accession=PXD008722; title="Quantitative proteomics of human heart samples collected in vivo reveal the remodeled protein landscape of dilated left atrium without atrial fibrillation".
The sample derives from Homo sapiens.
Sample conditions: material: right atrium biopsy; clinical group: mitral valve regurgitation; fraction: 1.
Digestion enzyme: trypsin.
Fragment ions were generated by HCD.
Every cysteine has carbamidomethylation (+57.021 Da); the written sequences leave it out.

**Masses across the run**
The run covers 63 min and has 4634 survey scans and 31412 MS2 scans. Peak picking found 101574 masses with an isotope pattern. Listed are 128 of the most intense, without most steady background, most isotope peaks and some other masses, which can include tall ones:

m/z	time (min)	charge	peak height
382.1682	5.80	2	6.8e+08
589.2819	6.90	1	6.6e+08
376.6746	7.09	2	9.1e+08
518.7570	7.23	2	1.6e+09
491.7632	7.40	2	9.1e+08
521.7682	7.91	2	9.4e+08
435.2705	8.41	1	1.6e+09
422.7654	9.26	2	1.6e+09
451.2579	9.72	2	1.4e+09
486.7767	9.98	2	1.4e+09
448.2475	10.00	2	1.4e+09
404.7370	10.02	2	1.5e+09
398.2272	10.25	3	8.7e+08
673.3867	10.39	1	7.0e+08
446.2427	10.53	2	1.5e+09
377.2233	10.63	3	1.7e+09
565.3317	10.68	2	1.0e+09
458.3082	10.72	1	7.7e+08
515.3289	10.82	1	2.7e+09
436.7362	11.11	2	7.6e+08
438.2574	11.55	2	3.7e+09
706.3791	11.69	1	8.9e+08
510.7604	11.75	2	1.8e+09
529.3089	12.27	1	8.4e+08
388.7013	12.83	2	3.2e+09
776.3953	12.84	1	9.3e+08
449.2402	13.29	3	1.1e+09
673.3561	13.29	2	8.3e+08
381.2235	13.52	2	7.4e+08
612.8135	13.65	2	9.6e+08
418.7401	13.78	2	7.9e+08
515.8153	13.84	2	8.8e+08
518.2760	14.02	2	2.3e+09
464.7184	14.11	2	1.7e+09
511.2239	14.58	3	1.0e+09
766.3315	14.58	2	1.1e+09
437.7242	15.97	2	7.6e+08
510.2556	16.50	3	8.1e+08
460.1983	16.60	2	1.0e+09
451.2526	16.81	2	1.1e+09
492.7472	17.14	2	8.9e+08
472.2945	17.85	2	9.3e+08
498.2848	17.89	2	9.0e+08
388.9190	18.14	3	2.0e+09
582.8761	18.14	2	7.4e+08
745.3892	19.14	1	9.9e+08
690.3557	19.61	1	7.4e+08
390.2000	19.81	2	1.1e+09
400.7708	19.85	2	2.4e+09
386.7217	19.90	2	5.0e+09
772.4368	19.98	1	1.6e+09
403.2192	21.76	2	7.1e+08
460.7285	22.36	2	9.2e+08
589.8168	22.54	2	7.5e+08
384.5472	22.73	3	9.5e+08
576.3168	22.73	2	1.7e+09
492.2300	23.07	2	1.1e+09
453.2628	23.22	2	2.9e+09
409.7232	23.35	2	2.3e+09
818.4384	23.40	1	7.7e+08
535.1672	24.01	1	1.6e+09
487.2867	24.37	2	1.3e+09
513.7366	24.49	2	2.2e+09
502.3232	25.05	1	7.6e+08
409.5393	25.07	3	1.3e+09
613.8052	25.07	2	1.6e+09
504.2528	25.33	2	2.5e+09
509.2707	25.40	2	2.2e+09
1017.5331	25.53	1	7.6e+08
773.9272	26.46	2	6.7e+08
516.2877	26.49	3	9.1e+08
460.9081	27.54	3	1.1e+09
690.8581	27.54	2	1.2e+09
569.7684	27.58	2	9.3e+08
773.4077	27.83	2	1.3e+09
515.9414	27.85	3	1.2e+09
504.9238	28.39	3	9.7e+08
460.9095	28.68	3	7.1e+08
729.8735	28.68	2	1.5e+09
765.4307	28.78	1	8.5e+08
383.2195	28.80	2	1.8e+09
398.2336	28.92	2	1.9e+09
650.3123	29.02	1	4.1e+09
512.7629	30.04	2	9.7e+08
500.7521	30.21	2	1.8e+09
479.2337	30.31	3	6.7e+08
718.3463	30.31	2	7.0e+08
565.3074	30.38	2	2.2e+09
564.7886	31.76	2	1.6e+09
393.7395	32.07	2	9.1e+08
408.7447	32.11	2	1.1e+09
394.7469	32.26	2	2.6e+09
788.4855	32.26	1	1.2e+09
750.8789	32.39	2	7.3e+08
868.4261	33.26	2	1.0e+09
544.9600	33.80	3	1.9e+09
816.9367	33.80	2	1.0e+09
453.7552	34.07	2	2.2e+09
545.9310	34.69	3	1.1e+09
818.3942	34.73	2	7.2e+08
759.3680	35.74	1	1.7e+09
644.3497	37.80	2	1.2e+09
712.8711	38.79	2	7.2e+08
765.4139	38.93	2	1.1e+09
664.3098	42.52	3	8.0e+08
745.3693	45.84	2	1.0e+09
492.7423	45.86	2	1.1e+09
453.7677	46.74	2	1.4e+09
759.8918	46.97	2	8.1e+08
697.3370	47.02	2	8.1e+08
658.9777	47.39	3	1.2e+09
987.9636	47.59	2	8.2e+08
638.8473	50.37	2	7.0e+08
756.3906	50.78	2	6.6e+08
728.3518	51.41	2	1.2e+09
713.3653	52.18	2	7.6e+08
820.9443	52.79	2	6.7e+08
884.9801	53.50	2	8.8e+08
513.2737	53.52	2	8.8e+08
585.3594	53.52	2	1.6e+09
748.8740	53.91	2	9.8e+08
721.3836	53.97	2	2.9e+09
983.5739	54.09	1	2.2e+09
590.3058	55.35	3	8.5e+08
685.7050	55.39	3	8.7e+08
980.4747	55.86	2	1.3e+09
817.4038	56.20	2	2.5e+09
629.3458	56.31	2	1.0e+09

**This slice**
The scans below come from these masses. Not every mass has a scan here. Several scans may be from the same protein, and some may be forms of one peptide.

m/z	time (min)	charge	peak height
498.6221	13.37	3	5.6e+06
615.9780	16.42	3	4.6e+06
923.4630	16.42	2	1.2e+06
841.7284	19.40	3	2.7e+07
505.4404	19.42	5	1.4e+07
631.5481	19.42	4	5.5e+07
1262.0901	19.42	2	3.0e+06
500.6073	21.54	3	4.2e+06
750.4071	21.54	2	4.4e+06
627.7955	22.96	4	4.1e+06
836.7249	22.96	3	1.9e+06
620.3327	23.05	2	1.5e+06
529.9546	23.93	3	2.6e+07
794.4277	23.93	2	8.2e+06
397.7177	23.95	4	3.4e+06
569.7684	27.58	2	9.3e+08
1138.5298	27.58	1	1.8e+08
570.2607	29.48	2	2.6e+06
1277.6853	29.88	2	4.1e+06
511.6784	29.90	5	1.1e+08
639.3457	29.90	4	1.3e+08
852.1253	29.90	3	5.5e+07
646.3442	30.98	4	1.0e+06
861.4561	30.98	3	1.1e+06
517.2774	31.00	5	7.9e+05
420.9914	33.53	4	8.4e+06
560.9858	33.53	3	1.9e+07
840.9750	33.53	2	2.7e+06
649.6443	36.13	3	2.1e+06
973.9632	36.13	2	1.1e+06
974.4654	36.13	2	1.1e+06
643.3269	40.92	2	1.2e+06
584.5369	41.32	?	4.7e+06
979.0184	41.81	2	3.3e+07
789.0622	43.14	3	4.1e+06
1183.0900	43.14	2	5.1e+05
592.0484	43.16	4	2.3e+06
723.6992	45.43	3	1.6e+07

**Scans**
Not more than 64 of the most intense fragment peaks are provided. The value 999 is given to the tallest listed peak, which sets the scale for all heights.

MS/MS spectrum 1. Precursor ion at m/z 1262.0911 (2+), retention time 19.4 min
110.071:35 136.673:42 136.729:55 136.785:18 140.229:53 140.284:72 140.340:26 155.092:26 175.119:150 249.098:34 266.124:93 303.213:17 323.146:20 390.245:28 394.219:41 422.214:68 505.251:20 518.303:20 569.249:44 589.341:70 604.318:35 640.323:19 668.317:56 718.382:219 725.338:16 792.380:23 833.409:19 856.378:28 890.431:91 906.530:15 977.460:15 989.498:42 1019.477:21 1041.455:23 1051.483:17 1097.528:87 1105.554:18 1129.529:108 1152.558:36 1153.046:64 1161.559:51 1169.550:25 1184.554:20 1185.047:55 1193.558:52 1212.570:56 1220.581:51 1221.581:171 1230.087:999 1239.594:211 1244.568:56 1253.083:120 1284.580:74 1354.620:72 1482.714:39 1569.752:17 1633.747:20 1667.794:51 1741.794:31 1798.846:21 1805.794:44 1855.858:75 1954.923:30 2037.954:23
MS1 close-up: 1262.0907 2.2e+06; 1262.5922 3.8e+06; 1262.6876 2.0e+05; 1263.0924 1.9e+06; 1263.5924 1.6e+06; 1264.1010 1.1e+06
What each peak is: y1 at 175.119, y2 at 303.213, y3 at 390.245, y4 at 518.303, y5 at 589.341, y6 at 718.382, y7 at 833.409, y8 at 890.431, y9 at 989.498, y10 at 1152.558, y11 at 1239.594, y12 at 1354.620, y13 at 1482.714, y15 at 1667.794, y16 at 1798.846, y17 at 1855.858, y18 at 1954.923, y19²⁺ at 1051.483, y21²⁺ at 1129.529, y22²⁺ at 1193.558, b2 at 266.124, b3 at 323.146, b4 at 422.214, b5 at 569.249, b6 at 668.317, b7 at 725.338, b8 at 856.378, b10 at 1041.455, b11 at 1169.550, b12 at 1284.580, b15 at 1633.747, b17 at 1805.794, y11-H2O at 1221.581, y19-CH4SO at 2037.954, y21-CH4SO²⁺ at 1097.528, y22-CH4SO²⁺ at 1161.559, y22-H2O²⁺ at 1184.554, y22-NH3²⁺ at 1185.047, b2-NH3 at 249.098, b5-CH4SO at 505.251, b6-CH4SO at 604.318, b8-CH4SO at 792.380, b10-CH4SO at 977.460, b11-CH4SO at 1105.554, b12-CH4SO at 1220.581, b15-CH4SO at 1569.752, b17-CH4SO at 1741.794, a4 at 394.219, a6 at 640.323, precursor-CH4SO²⁺ at 1230.087, precursor-H2O²⁺ at 1253.083, imm. H at 110.071
Call: HQGVM[Oxidation]VGMGQKDSYVGDEAQSKR [almost certain]

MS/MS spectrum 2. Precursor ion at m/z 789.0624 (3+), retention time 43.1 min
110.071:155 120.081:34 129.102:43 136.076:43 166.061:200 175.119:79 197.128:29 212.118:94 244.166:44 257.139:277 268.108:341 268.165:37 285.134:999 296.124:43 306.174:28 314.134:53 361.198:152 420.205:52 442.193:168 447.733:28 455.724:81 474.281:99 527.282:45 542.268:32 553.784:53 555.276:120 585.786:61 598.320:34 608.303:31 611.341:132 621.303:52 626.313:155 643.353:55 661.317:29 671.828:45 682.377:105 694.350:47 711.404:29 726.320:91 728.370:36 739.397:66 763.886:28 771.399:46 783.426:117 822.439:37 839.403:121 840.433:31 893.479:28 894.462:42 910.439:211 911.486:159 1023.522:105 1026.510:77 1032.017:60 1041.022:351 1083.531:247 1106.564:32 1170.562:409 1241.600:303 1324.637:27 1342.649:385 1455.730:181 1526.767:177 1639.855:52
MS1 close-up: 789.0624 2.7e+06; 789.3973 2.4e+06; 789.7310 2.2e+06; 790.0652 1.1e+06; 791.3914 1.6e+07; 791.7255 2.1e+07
What each peak is: y1 at 175.119, y2 at 361.198, y3 at 474.281, y4 at 611.341, y4²⁺ at 306.174, y5 at 682.377, y6 at 783.426, y7 at 911.486, y8 at 1026.510, y9 at 1083.531, y9²⁺ at 542.268, y10 at 1170.562, y10²⁺ at 585.786, y11 at 1241.600, y11²⁺ at 621.303, y12 at 1342.649, y12²⁺ at 671.828, y13 at 1455.730, y13²⁺ at 728.370, y14 at 1526.767, y14²⁺ at 763.886, y15 at 1639.855, y19²⁺ at 1041.022, y19³⁺ at 694.350, b2 at 285.134, b6 at 726.320, b7 at 839.403, b7²⁺ at 420.205, b8 at 910.439, b8²⁺ at 455.724, b9 at 1023.522, y7-H2O at 893.479, y7-NH3 at 894.462, y7-NH3²⁺ at 447.733, y12-H2O at 1324.637, y19-H2O²⁺ at 1032.017, b10-H2O at 1106.564, b10-H2O²⁺ at 553.784, a2 at 257.139, internal PSE-H2O at 296.124, internal PSE at 314.134, internal PSEQ at 442.193, internal PSEQL at 555.276, internal PSEQLA at 626.313, imm. H at 110.071, imm. F at 120.081
Call: FHPSEQLALTASGDQTAHIWR [almost certain]

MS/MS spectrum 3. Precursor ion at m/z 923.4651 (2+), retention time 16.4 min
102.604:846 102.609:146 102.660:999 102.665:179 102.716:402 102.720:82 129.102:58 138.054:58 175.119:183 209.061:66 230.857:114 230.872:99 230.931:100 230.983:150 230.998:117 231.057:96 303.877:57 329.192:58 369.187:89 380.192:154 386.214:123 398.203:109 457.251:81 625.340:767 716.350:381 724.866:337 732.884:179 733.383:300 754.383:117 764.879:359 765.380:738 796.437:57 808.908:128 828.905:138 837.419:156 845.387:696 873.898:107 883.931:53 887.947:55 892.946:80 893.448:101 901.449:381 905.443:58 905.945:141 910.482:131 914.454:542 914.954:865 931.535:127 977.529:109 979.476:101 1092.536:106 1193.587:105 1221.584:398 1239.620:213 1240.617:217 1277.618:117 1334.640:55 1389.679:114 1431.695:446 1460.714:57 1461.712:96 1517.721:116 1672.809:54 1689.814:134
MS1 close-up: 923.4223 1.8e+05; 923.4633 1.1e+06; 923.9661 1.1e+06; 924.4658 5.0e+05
What each peak is: y1 at 175.119, y3 at 329.192, y4 at 386.214, y5 at 457.251, y7 at 625.340, y8 at 754.383, y9 at 910.482, y15²⁺ at 724.866, y17²⁺ at 808.908, y18²⁺ at 837.419, y19²⁺ at 887.947, b5 at 398.203, b12 at 1092.536, b13 at 1221.584, b15 at 1389.679, b16 at 1460.714, b17 at 1517.721, y4-NH3 at 369.187, y13-NH3 at 1277.618, y14-NH3 at 1334.640, y15-NH3 at 1431.695, y15-NH3²⁺ at 716.350, y18-NH3²⁺ at 828.905, b5-H2O at 380.192, a13 at 1193.587, precursor-H2O²⁺ at 914.454, precursor-NH3²⁺ at 914.954, b16 M+1 at 1461.712
Call: ATGPAPGPTGEREPAAGPGR [almost certain]

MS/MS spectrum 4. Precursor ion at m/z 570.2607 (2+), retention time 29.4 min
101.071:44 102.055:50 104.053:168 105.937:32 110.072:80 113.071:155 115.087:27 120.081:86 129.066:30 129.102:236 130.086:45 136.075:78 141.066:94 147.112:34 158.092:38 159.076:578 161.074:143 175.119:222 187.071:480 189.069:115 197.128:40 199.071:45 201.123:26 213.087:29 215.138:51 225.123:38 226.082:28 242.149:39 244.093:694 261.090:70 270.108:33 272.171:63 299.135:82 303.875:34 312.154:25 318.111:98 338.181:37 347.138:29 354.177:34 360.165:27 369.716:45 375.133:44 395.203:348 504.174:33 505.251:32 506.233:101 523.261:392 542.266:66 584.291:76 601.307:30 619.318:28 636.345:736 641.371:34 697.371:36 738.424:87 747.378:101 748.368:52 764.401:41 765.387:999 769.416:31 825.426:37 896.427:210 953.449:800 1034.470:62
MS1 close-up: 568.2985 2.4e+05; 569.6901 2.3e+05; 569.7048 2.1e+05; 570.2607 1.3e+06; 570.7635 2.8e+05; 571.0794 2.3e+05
What each peak is: y1 at 175.119, y2 at 338.181, y3 at 395.203, y4 at 523.261, y5 at 636.345, y6 at 765.387, y7 at 896.427, y8 at 953.449, b2 at 187.071, b3 at 244.093, b4 at 375.133, b5 at 504.174, y1-NH3 at 158.092, y4-H2O at 505.251, y4-NH3 at 506.233, y5-NH3 at 619.318, y6-NH3 at 748.368, b3-H2O at 226.082, a2 at 159.076, a4 at 347.138, internal AG at 129.066, internal GM-CO at 161.074, internal GM at 189.069, internal LQ at 242.149, internal MQ[Deamidated] at 261.090, internal GMQ[Deamidated] at 318.111, imm. Q at 101.071, imm. M at 104.053, imm. Y at 136.075
Call: DAGMQ[Deamidated]LQGYR [almost certain]

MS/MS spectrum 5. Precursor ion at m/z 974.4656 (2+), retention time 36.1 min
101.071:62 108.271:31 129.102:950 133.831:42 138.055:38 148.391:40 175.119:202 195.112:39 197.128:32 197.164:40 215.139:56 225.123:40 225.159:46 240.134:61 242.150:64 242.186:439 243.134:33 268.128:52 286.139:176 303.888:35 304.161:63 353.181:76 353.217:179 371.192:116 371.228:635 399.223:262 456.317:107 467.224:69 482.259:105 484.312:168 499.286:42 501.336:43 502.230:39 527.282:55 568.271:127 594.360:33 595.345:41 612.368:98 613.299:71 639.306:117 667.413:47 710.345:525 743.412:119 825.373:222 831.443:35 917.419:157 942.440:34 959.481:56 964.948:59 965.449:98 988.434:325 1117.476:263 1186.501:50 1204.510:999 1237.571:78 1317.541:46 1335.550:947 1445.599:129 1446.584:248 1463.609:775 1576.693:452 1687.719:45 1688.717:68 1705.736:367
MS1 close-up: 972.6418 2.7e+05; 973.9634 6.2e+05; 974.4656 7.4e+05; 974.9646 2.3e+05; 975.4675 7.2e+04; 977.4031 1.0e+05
What each peak is: y1 at 175.119, y2 at 304.161, y3 at 467.224, y4 at 568.271, y5 at 639.306, y6 at 710.345, y7 at 825.373, y8 at 988.434, y9 at 1117.476, y10 at 1204.510, y11 at 1335.550, y12 at 1463.609, y13 at 1576.693, y14 at 1705.736, y15²⁺ at 917.419, b2 at 242.186, b3 at 371.228, b4 at 484.312, b5 at 612.368, b6 at 743.412, b8 at 959.481, b10 at 1237.571, y10-H2O at 1186.501, y11-H2O at 1317.541, y12-H2O at 1445.599, y12-NH3 at 1446.584, y14-H2O at 1687.719, y14-NH3 at 1688.717, b2-NH3 at 225.159, b3-H2O at 353.217, b5-H2O at 594.360, b5-NH3 at 595.345, a4 at 456.317, precursor-H2O²⁺ at 964.948, precursor-NH3²⁺ at 965.449, internal EI-CO at 215.139, internal EI-H2O at 225.123, internal IQ at 242.150, internal EI at 243.134, internal EIQ-H2O at 353.181, internal EIQ at 371.192, internal KEIQ at 499.286, internal EIQM at 502.230, imm. Q at 101.071
Call: LKEIQMSEYDAATYER via the M+1 peak [almost certain]

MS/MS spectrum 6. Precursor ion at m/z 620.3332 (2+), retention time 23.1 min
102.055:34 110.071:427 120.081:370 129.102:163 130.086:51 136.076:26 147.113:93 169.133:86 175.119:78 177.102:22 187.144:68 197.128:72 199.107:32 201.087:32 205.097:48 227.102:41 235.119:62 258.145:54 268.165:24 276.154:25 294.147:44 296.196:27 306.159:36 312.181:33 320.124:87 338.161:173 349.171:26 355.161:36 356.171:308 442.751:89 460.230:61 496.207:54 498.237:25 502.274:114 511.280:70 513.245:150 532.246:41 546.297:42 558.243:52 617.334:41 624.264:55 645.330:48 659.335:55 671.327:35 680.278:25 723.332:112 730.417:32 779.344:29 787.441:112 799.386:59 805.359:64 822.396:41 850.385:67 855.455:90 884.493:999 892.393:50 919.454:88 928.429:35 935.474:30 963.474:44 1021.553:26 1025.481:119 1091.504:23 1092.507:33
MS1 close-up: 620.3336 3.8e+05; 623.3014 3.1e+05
What each peak is: y1 at 175.119, y6 at 546.297, y7 at 617.334, y8 at 730.417, y9 at 787.441, y10 at 884.493, y10²⁺ at 442.751, y11 at 1021.553, y11²⁺ at 511.280, b3 at 356.171, y11-H2O²⁺ at 502.274, b3-H2O at 338.161, internal HP at 235.119, internal PGL at 268.165, imm. H at 110.071, imm. F at 120.081
Call: AFHPGLAAAASAR [almost certain]

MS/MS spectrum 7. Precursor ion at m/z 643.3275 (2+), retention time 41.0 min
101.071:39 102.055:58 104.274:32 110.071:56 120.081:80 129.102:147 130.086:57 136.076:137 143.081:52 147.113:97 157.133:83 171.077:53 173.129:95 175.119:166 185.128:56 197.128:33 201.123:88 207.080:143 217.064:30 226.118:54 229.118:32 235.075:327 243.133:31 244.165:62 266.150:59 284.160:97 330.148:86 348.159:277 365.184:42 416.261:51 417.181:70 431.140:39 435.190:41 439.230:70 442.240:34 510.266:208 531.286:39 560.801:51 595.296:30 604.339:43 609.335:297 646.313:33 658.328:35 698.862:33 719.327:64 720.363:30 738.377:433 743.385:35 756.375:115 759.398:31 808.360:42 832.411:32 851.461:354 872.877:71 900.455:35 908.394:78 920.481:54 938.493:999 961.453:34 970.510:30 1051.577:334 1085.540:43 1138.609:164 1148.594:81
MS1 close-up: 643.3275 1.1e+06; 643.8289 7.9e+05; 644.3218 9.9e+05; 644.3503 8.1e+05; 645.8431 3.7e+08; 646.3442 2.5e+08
What each peak is: y1 at 175.119, y3 at 439.230, y4 at 510.266, y5 at 609.335, y6 at 738.377, y7 at 851.461, y8 at 938.493, y9 at 1051.577, y10 at 1138.609, b2 at 235.075, b3 at 348.159, b4 at 435.190, y6-H2O at 720.363, y8-H2O at 920.481, y10-H2O²⁺ at 560.801, b2-CH4SO at 171.077, b2-H2O at 217.064, b3-CH4SO at 284.160, b3-H2O at 330.148, b4-H2O at 417.181, a2 at 207.080, internal SL-CO at 173.129, internal SL at 201.123, internal EV at 229.118, internal LE at 243.133, imm. E at 102.055, imm. Y at 136.076
Call: M[Oxidation]SLSLEVATYR [almost certain]

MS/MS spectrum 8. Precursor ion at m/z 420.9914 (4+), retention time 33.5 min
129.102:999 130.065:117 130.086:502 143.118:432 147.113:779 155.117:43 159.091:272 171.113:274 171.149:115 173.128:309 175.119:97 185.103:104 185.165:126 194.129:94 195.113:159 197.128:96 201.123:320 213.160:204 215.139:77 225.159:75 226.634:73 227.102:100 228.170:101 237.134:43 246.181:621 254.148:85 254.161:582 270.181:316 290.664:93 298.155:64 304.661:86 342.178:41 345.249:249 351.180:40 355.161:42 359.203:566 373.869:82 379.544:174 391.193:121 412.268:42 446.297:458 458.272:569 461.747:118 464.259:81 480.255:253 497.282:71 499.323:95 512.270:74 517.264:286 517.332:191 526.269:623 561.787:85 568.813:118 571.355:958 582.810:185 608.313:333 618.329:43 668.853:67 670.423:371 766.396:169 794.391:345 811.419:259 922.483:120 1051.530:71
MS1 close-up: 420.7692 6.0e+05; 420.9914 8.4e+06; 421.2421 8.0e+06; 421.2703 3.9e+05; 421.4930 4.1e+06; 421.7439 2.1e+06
What each peak is: y1 at 147.113, y2 at 246.181, y3 at 345.249, y3²⁺ at 173.128, y4 at 446.297, y5 at 517.332, b2 at 254.161, b4 at 480.255, b5 at 608.313, b5²⁺ at 304.661, b6 at 794.391, b7 at 922.483, b7²⁺ at 461.747, b8 at 1051.530, b8²⁺ at 526.269, b8³⁺ at 351.180, b9²⁺ at 582.810, b10²⁺ at 618.329, b11²⁺ at 668.853, y1-H2O at 129.102, y1-NH3 at 130.086, y2-H2O at 228.170, y4-NH3²⁺ at 215.139, y5-H2O at 499.323, b2-NH3 at 237.134, b8-H2O²⁺ at 517.264, a6 at 766.396, internal TV at 201.123, internal PE at 227.102, internal PEQ at 355.161, imm. W at 159.091
Call: PRPEQWKEIATVVK [almost certain]

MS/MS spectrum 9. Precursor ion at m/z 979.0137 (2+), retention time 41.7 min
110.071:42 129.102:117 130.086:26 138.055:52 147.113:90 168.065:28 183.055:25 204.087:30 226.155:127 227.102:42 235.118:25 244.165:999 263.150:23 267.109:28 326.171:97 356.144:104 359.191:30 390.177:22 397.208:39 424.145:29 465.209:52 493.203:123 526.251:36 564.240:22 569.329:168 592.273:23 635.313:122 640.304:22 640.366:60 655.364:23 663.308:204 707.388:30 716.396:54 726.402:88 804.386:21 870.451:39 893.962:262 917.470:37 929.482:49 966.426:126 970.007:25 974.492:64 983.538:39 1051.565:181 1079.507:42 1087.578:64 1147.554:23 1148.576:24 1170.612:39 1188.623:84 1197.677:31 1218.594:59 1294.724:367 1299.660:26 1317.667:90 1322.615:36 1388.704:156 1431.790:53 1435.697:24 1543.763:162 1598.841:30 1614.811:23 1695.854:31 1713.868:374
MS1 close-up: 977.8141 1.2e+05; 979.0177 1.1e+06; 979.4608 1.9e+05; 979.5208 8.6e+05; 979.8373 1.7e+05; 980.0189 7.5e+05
What each peak is: y1 at 147.113, y2 at 244.165, y3 at 359.191, y5 at 569.329, y6 at 640.366, y8 at 870.451, y9 at 983.538, y11 at 1197.677, y12 at 1294.724, y13 at 1431.790, y13²⁺ at 716.396, y16²⁺ at 893.962, y17²⁺ at 929.482, b4 at 397.208, b5 at 526.251, b6 at 663.308, b9 at 974.492, b10 at 1087.578, b11 at 1188.623, b12 at 1317.667, b13 at 1388.704, b15 at 1598.841, b16 at 1713.868, y1-H2O at 129.102, y1-NH3 at 130.086, y2-H2O at 226.155, y13-H2O²⁺ at 707.388, b11-H2O at 1170.612, b12-H2O at 1299.660, b16-H2O at 1695.854, a6 at 635.313, precursor-H2O²⁺ at 970.007, internal PE at 227.102, internal HP at 235.118, internal EH at 267.109, internal PLN[Deamidated] at 326.171, internal PEE at 356.144, internal EHPT at 465.209, internal PEEH at 493.203, internal PTLLTE at 655.364, imm. H at 110.071
Call: VAPEEHPTLLTEAPLN[Deamidated]PK [almost certain]

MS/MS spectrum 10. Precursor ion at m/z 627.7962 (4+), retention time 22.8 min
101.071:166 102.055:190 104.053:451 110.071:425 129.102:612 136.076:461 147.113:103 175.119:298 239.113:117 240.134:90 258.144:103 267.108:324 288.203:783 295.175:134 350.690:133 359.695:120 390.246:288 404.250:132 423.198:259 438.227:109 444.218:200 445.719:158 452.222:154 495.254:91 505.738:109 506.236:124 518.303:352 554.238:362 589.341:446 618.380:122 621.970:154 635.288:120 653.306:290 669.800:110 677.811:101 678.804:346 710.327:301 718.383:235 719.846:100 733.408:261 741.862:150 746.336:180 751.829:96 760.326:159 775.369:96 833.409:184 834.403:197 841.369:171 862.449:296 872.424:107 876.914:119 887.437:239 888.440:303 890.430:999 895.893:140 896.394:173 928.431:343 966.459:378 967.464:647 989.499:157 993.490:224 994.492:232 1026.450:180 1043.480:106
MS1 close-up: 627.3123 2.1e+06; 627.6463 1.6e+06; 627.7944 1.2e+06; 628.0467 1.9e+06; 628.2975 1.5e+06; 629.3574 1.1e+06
Against scan 1, the neutral mass is about 15.01 Da lighter. Recurring here: scan 1's y1, y3, y4, y5, y6, y7, y8 and y9. Shifted by that mass: that scan's b5 to 554.238, b6 to 653.306, b7 to 710.327, b8 to 841.369, b10 to 1026.450.
What each peak is: y1 at 175.119, y3 at 390.246, y4 at 518.303, y5 at 589.341, y5²⁺ at 295.175, y6 at 718.383, y6²⁺ at 359.695, y6³⁺ at 240.134, y7 at 833.409, y8 at 890.430, y8²⁺ at 445.719, y9 at 989.499, y9²⁺ at 495.254, y12²⁺ at 677.811, y13²⁺ at 741.862, y15²⁺ at 834.403, y17²⁺ at 928.431, y19²⁺ at 1043.480, b2 at 267.108, b4 at 423.198, b5 at 554.238, b6 at 653.306, b7 at 710.327, b8 at 841.369, b10 at 1026.450, b12²⁺ at 635.288, b13²⁺ at 678.804, b17²⁺ at 895.893, y6-H2O²⁺ at 350.690, y8-H2O at 872.424, b13-H2O²⁺ at 669.800, b14-NH3²⁺ at 751.829, a2 at 239.113, imm. Q at 101.071, imm. E at 102.055, imm. M at 104.053, imm. H at 110.071, imm. Y at 136.076, b17²⁺ M+1 at 896.394
Call: HQ[Deamidated]GVMVGMGQKDSYVGDEAQSKR [almost certain]

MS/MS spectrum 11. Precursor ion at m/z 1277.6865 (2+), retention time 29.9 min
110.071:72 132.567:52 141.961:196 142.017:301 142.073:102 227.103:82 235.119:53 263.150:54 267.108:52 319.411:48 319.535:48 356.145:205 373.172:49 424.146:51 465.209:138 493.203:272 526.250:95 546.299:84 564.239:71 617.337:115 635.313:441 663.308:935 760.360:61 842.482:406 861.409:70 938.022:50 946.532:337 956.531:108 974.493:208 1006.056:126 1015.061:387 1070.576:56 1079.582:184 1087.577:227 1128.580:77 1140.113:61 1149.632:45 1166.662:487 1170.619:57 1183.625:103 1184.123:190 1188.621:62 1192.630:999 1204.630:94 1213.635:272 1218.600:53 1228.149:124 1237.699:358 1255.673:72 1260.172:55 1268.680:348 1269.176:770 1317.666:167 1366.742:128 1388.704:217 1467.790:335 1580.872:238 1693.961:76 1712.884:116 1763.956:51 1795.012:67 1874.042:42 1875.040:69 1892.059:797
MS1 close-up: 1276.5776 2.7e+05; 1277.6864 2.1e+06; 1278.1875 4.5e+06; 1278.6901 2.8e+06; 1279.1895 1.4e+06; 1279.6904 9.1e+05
Relative to scan 9, this peptide measures about 597.35 Da heavier. Recurring here: scan 9's b5, b6, b9, b10, b11, b12 and b13. Shifted by that mass: scan 9's y3 to 956.531 (y8 here), y5 to 1166.662 (y10 here), y6 to 1237.699 (y11 here), y8 to 1467.790 (y13 here), y9 to 1580.872 (y14 here).
What each peak is: y4 at 546.299, y5 at 617.337, y7 at 842.482, y8 at 956.531, y10 at 1166.662, y11 at 1237.699, y12 at 1366.742, y13 at 1467.790, y14 at 1580.872, y15 at 1693.961, y16 at 1795.012, y17 at 1892.059, y17²⁺ at 946.532, y18²⁺ at 1015.061, y19²⁺ at 1079.582, y21²⁺ at 1192.630, y22²⁺ at 1228.149, b5 at 526.250, b6 at 663.308, b7 at 760.360, b8 at 861.409, b9 at 974.493, b10 at 1087.577, b11 at 1188.621, b12 at 1317.666, b13 at 1388.704, b16 at 1712.884, b21²⁺ at 1140.113, b22²⁺ at 1204.630, y10-NH3 at 1149.632, y17-H2O at 1874.042, y17-NH3 at 1875.040, y17-NH3²⁺ at 938.022, y18-H2O²⁺ at 1006.056, y19-H2O²⁺ at 1070.576, y21-H2O²⁺ at 1183.625, y21-NH3²⁺ at 1184.123, b11-H2O at 1170.619, a6 at 635.313, precursor-H2O²⁺ at 1268.680, precursor-NH3²⁺ at 1269.176, internal PE at 227.103, internal HP at 235.119, internal EH at 267.108, internal PEE at 356.145, internal EHPT at 465.209, internal PEEH at 493.203, imm. H at 110.071
Call: VAPEEHPTLLTEAPLNPKANREK [almost certain]

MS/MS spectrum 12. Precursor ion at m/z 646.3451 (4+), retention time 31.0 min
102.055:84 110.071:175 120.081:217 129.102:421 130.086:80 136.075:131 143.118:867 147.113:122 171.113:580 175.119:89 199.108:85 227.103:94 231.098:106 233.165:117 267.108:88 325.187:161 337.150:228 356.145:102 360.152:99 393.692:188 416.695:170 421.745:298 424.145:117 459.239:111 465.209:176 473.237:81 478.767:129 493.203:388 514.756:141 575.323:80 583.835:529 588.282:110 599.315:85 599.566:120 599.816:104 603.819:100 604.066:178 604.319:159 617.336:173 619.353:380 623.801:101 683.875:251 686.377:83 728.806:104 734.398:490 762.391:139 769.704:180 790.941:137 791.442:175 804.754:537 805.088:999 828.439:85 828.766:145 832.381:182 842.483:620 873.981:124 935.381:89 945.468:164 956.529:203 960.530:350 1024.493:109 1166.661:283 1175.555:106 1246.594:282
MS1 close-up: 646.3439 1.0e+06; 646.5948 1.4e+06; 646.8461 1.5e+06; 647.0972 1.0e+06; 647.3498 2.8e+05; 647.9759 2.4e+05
Against scan 11, this peptide measures about 27.99 Da heavier. Recurring here: scan 11's y5, y7, y8 and y10. Shifted by that mass, divided by the ion's charge: scan 11's y17²⁺ to 960.530.
What each peak is: y1 at 147.113, y5 at 617.336, y7 at 842.483, y7²⁺ at 421.745, y8 at 956.529, y8²⁺ at 478.767, y10 at 1166.661, y10²⁺ at 583.835, y11²⁺ at 619.353, y12²⁺ at 683.875, y13²⁺ at 734.398, y14²⁺ at 790.941, y17²⁺ at 960.530, y18³⁺ at 686.377, y21³⁺ at 804.754, y21⁴⁺ at 603.819, y22³⁺ at 828.439, b2 at 171.113, y1-H2O at 129.102, y1-NH3 at 130.086, y10-NH3²⁺ at 575.323, a2 at 143.118, internal PE-CO at 199.108, internal PE at 227.103, internal TE at 231.098, internal EH at 267.108, internal PLN at 325.187, internal PEE at 356.145, internal PEEH at 493.203, imm. E at 102.055, imm. H at 110.071, y21⁴⁺ M+1 at 604.066, y21⁴⁺ M+2 at 604.319, y14²⁺ M+1 at 791.442, y21³⁺ M+1 at 805.088, y22³⁺ M+1 at 828.766
Call: VAPEEHPT[Formyl]LLTEAPLNPKANREK [highly likely]

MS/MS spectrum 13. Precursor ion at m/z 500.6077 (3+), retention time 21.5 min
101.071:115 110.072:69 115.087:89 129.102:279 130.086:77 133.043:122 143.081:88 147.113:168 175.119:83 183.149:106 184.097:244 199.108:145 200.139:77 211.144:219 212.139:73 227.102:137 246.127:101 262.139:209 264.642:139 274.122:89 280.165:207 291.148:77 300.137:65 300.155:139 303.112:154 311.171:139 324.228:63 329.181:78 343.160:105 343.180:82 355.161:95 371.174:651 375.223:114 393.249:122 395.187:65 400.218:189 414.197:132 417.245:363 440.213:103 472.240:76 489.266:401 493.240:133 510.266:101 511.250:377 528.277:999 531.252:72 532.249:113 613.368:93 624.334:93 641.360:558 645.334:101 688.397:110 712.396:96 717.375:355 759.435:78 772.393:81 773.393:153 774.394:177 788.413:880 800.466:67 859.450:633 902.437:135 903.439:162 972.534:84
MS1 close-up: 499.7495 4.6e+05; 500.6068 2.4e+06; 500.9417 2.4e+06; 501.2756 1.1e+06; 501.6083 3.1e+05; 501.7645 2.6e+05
What each peak is: y1 at 147.113, y2 at 262.139, y3 at 375.223, y4 at 489.266, y5 at 717.375, y6 at 788.413, y7 at 859.450, y8 at 972.534, b2 at 200.139, b3 at 329.181, b4 at 400.218, b5 at 528.277, b5²⁺ at 264.642, b6 at 641.360, b7 at 712.396, y1-H2O at 129.102, y1-NH3 at 130.086, y4-NH3 at 472.240, b3-H2O at 311.171, b5-H2O at 510.266, b5-NH3 at 511.250, b6-NH3 at 624.334, a6 at 613.368, internal AA-CO at 115.087, internal AA at 143.081, internal AK[Succinyl] at 300.155, internal K[Succinyl]N at 343.160, internal AK[Succinyl]N at 414.197, imm. Q at 101.071
Call: KAEAQIAAK[Succinyl]NLDK [highly likely]

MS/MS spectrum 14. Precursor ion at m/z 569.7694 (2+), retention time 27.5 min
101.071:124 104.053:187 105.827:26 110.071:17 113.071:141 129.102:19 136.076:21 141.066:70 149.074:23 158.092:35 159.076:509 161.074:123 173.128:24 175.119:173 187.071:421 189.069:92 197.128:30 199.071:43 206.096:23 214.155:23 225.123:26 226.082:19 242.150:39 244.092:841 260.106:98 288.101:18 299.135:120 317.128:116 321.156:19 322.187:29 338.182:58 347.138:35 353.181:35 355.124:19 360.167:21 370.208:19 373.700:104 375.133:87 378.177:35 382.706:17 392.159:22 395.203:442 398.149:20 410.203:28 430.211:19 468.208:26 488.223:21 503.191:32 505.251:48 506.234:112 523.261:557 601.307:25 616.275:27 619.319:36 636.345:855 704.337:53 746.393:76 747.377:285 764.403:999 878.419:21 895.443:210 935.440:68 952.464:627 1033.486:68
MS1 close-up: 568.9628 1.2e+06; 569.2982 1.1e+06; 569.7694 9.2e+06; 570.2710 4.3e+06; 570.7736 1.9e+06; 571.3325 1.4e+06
Relative to scan 4, this peptide measures about 0.98 Da lighter. Shared peaks include scan 4's b2, b3, b4, y1, y2, y3, y4 and y5. Shifted by that mass: scan 4's b5 to 503.191, y6 to 764.403, y7 to 895.443, y8 to 952.464.
What each peak is: y1 at 175.119, y2 at 338.182, y3 at 395.203, y4 at 523.261, y5 at 636.345, y6 at 764.403, y6²⁺ at 382.706, y7 at 895.443, y8 at 952.464, b2 at 187.071, b3 at 244.092, b4 at 375.133, b5 at 503.191, b6 at 616.275, y1-NH3 at 158.092, y2-NH3 at 321.156, y3-NH3 at 378.177, y4-H2O at 505.251, y4-NH3 at 506.234, y5-NH3 at 619.319, y6-NH3 at 747.377, y7-NH3 at 878.419, y8-NH3 at 935.440, b3-H2O at 226.082, a2 at 159.076, a4 at 347.138, internal GM-CO at 161.074, internal GM at 189.069, internal QL-CO at 214.155, internal QL at 242.150, internal MQ at 260.106, internal GMQ at 317.128, internal QLQ at 370.208, internal GMQL at 430.211, imm. Q at 101.071, imm. M at 104.053, imm. Y at 136.076
Call: DAGMQLQGYR [almost certain]

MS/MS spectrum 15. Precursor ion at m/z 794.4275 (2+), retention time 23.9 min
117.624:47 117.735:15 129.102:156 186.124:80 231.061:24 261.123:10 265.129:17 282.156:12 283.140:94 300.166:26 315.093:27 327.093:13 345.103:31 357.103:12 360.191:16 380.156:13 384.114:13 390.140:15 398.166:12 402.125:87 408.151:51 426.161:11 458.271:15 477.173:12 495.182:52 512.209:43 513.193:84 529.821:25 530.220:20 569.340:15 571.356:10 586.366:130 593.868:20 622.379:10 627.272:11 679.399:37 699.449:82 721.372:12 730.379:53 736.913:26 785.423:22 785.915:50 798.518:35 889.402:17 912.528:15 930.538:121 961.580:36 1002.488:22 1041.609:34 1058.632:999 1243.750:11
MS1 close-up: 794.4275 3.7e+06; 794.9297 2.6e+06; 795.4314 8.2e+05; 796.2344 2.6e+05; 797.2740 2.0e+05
What each peak is: y5 at 586.366, y6 at 699.449, y7 at 798.518, y8 at 961.580, y9 at 1058.632, y9²⁺ at 529.821, y10²⁺ at 593.868, y11 at 1243.750, y11²⁺ at 622.379, y12²⁺ at 679.399, y13²⁺ at 736.913, b2 at 231.061, b3 at 345.103, b4 at 402.125, b5 at 530.220, b6 at 627.272, b8 at 889.402, b9 at 1002.488, b13²⁺ at 721.372, y1-H2O at 129.102, y5-NH3 at 569.340, y9-NH3 at 1041.609, b3-H2O at 327.093, b4-H2O at 384.114, b5-H2O at 512.209, b5-NH3 at 513.193, precursor-H2O²⁺ at 785.423, precursor-NH3²⁺ at 785.915, internal GK at 186.124, internal PY at 261.123, internal NGK at 300.166, internal PYV at 360.191
Call: DDNGKPYVLPSVRK [almost certain]

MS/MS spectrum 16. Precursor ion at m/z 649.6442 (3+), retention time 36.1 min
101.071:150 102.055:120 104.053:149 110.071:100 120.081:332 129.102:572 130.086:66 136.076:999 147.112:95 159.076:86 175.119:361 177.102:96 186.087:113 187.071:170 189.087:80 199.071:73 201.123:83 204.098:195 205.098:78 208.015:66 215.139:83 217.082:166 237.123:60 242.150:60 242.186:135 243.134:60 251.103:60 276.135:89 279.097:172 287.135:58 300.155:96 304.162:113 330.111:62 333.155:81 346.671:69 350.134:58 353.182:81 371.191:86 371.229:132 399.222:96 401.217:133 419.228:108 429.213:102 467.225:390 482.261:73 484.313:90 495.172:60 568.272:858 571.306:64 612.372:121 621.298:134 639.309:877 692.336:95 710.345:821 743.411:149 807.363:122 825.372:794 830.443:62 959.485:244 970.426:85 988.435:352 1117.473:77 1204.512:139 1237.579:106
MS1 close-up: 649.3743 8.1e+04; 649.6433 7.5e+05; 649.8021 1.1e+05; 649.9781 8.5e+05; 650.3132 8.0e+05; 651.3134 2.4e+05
What each peak is: y1 at 175.119, y2 at 304.162, y3 at 467.225, y4 at 568.272, y5 at 639.309, y6 at 710.345, y7 at 825.372, y8 at 988.435, y9 at 1117.473, y10 at 1204.512, b2 at 242.186, b3 at 371.229, b4 at 484.313, b5 at 612.372, b6 at 743.411, b7 at 830.443, b8 at 959.485, b10 at 1237.579, y2-NH3 at 287.135, y5-H2O at 621.298, y6-H2O at 692.336, y6-H2O²⁺ at 346.671, y7-H2O at 807.363, y8-H2O at 970.426, internal DA-CO at 159.076, internal DA at 187.071, internal SE-CO at 189.087, internal SE-H2O at 199.071, internal EI-CO at 215.139, internal SE at 217.082, internal IQ at 242.150, internal EI at 243.134, internal YD-CO at 251.103, internal YD at 279.097, internal YDA at 350.134, internal EIQ-H2O at 353.182, internal EIQ at 371.191, internal SEYD at 495.172, imm. Q at 101.071, imm. E at 102.055, imm. M at 104.053, imm. Y at 136.076
Call: LKEIQMSEYDAATYER [almost certain]

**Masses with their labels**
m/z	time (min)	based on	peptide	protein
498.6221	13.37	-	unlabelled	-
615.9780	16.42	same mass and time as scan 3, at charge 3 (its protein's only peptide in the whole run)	ATGPAPGPTGEREPAAGPGR	MAP6 (rests on one peptide)
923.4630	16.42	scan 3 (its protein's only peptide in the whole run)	ATGPAPGPTGEREPAAGPGR	MAP6 (rests on one peptide)
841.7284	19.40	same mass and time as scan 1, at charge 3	HQGVM[Oxidation]VGMGQKDSYVGDEAQSKR	ACTA2 (or a close relative)
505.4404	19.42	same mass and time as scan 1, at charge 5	HQGVM[Oxidation]VGMGQKDSYVGDEAQSKR	ACTA2 (or a close relative)
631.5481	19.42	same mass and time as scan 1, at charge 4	HQGVM[Oxidation]VGMGQKDSYVGDEAQSKR	ACTA2 (or a close relative)
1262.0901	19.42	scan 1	HQGVM[Oxidation]VGMGQKDSYVGDEAQSKR	ACTA2 (or a close relative)
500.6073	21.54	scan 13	KAEAQIAAK[Succinyl]NLDK	GOT2
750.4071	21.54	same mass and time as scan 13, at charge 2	KAEAQIAAK[Succinyl]NLDK	GOT2
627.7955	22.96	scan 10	HQ[Deamidated]GVMVGMGQKDSYVGDEAQSKR	ACTA2 (or a close relative)
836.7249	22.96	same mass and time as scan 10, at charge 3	HQ[Deamidated]GVMVGMGQKDSYVGDEAQSKR	ACTA2 (or a close relative)
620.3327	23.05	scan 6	AFHPGLAAAASAR	GOT2
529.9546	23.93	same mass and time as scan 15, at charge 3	DDNGKPYVLPSVRK	GOT2
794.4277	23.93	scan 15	DDNGKPYVLPSVRK	GOT2
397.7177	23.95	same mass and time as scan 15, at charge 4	DDNGKPYVLPSVRK	GOT2
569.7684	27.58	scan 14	DAGMQLQGYR	GOT2
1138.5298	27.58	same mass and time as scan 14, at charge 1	DAGMQLQGYR	GOT2
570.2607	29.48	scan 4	DAGMQ[Deamidated]LQGYR	GOT2
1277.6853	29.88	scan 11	VAPEEHPTLLTEAPLNPKANREK	ACTA2 (or a close relative)
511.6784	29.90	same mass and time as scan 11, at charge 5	VAPEEHPTLLTEAPLNPKANREK	ACTA2 (or a close relative)
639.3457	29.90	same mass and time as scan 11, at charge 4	VAPEEHPTLLTEAPLNPKANREK	ACTA2 (or a close relative)
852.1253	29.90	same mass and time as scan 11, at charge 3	VAPEEHPTLLTEAPLNPKANREK	ACTA2 (or a close relative)
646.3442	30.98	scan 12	VAPEEHPT[Formyl]LLTEAPLNPKANREK	ACTA2 (or a close relative)
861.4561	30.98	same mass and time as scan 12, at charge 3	VAPEEHPT[Formyl]LLTEAPLNPKANREK	ACTA2 (or a close relative)
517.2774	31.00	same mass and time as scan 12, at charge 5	VAPEEHPT[Formyl]LLTEAPLNPKANREK	ACTA2 (or a close relative)
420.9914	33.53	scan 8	PRPEQWKEIATVVK	GOT2
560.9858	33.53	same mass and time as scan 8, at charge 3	PRPEQWKEIATVVK	GOT2
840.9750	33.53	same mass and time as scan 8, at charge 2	PRPEQWKEIATVVK	GOT2
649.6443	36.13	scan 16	LKEIQMSEYDAATYER	VWA8
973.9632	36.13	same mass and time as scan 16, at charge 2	LKEIQMSEYDAATYER	VWA8
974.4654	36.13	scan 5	LKEIQMSEYDAATYER via the M+1 peak	VWA8
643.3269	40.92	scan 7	M[Oxidation]SLSLEVATYR	NES
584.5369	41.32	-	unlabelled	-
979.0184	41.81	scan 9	VAPEEHPTLLTEAPLN[Deamidated]PK	ACTA2 (or a close relative)
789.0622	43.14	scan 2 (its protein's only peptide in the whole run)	FHPSEQLALTASGDQTAHIWR	WDR37 (rests on one peptide)
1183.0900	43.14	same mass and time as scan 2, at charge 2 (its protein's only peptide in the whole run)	FHPSEQLALTASGDQTAHIWR	WDR37 (rests on one peptide)
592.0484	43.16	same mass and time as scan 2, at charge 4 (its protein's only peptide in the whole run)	FHPSEQLALTASGDQTAHIWR	WDR37 (rests on one peptide)
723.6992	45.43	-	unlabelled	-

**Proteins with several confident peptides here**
- Scans 1, 9, 10, 11 and 12: 3 peptides of Actin, aortic smooth muscle (ACTA2, P62736). These scans cover residues 42-64 and 98-120 of its 377 residues. Each could also come from a close relative.
- Scans 4, 6, 8, 13, 14 and 15: 5 peptides of Aspartate aminotransferase, mitochondrial (GOT2, P00505). These scans cover residues 16-28, 69-94, 171-180 and 221-234 of its 430 residues.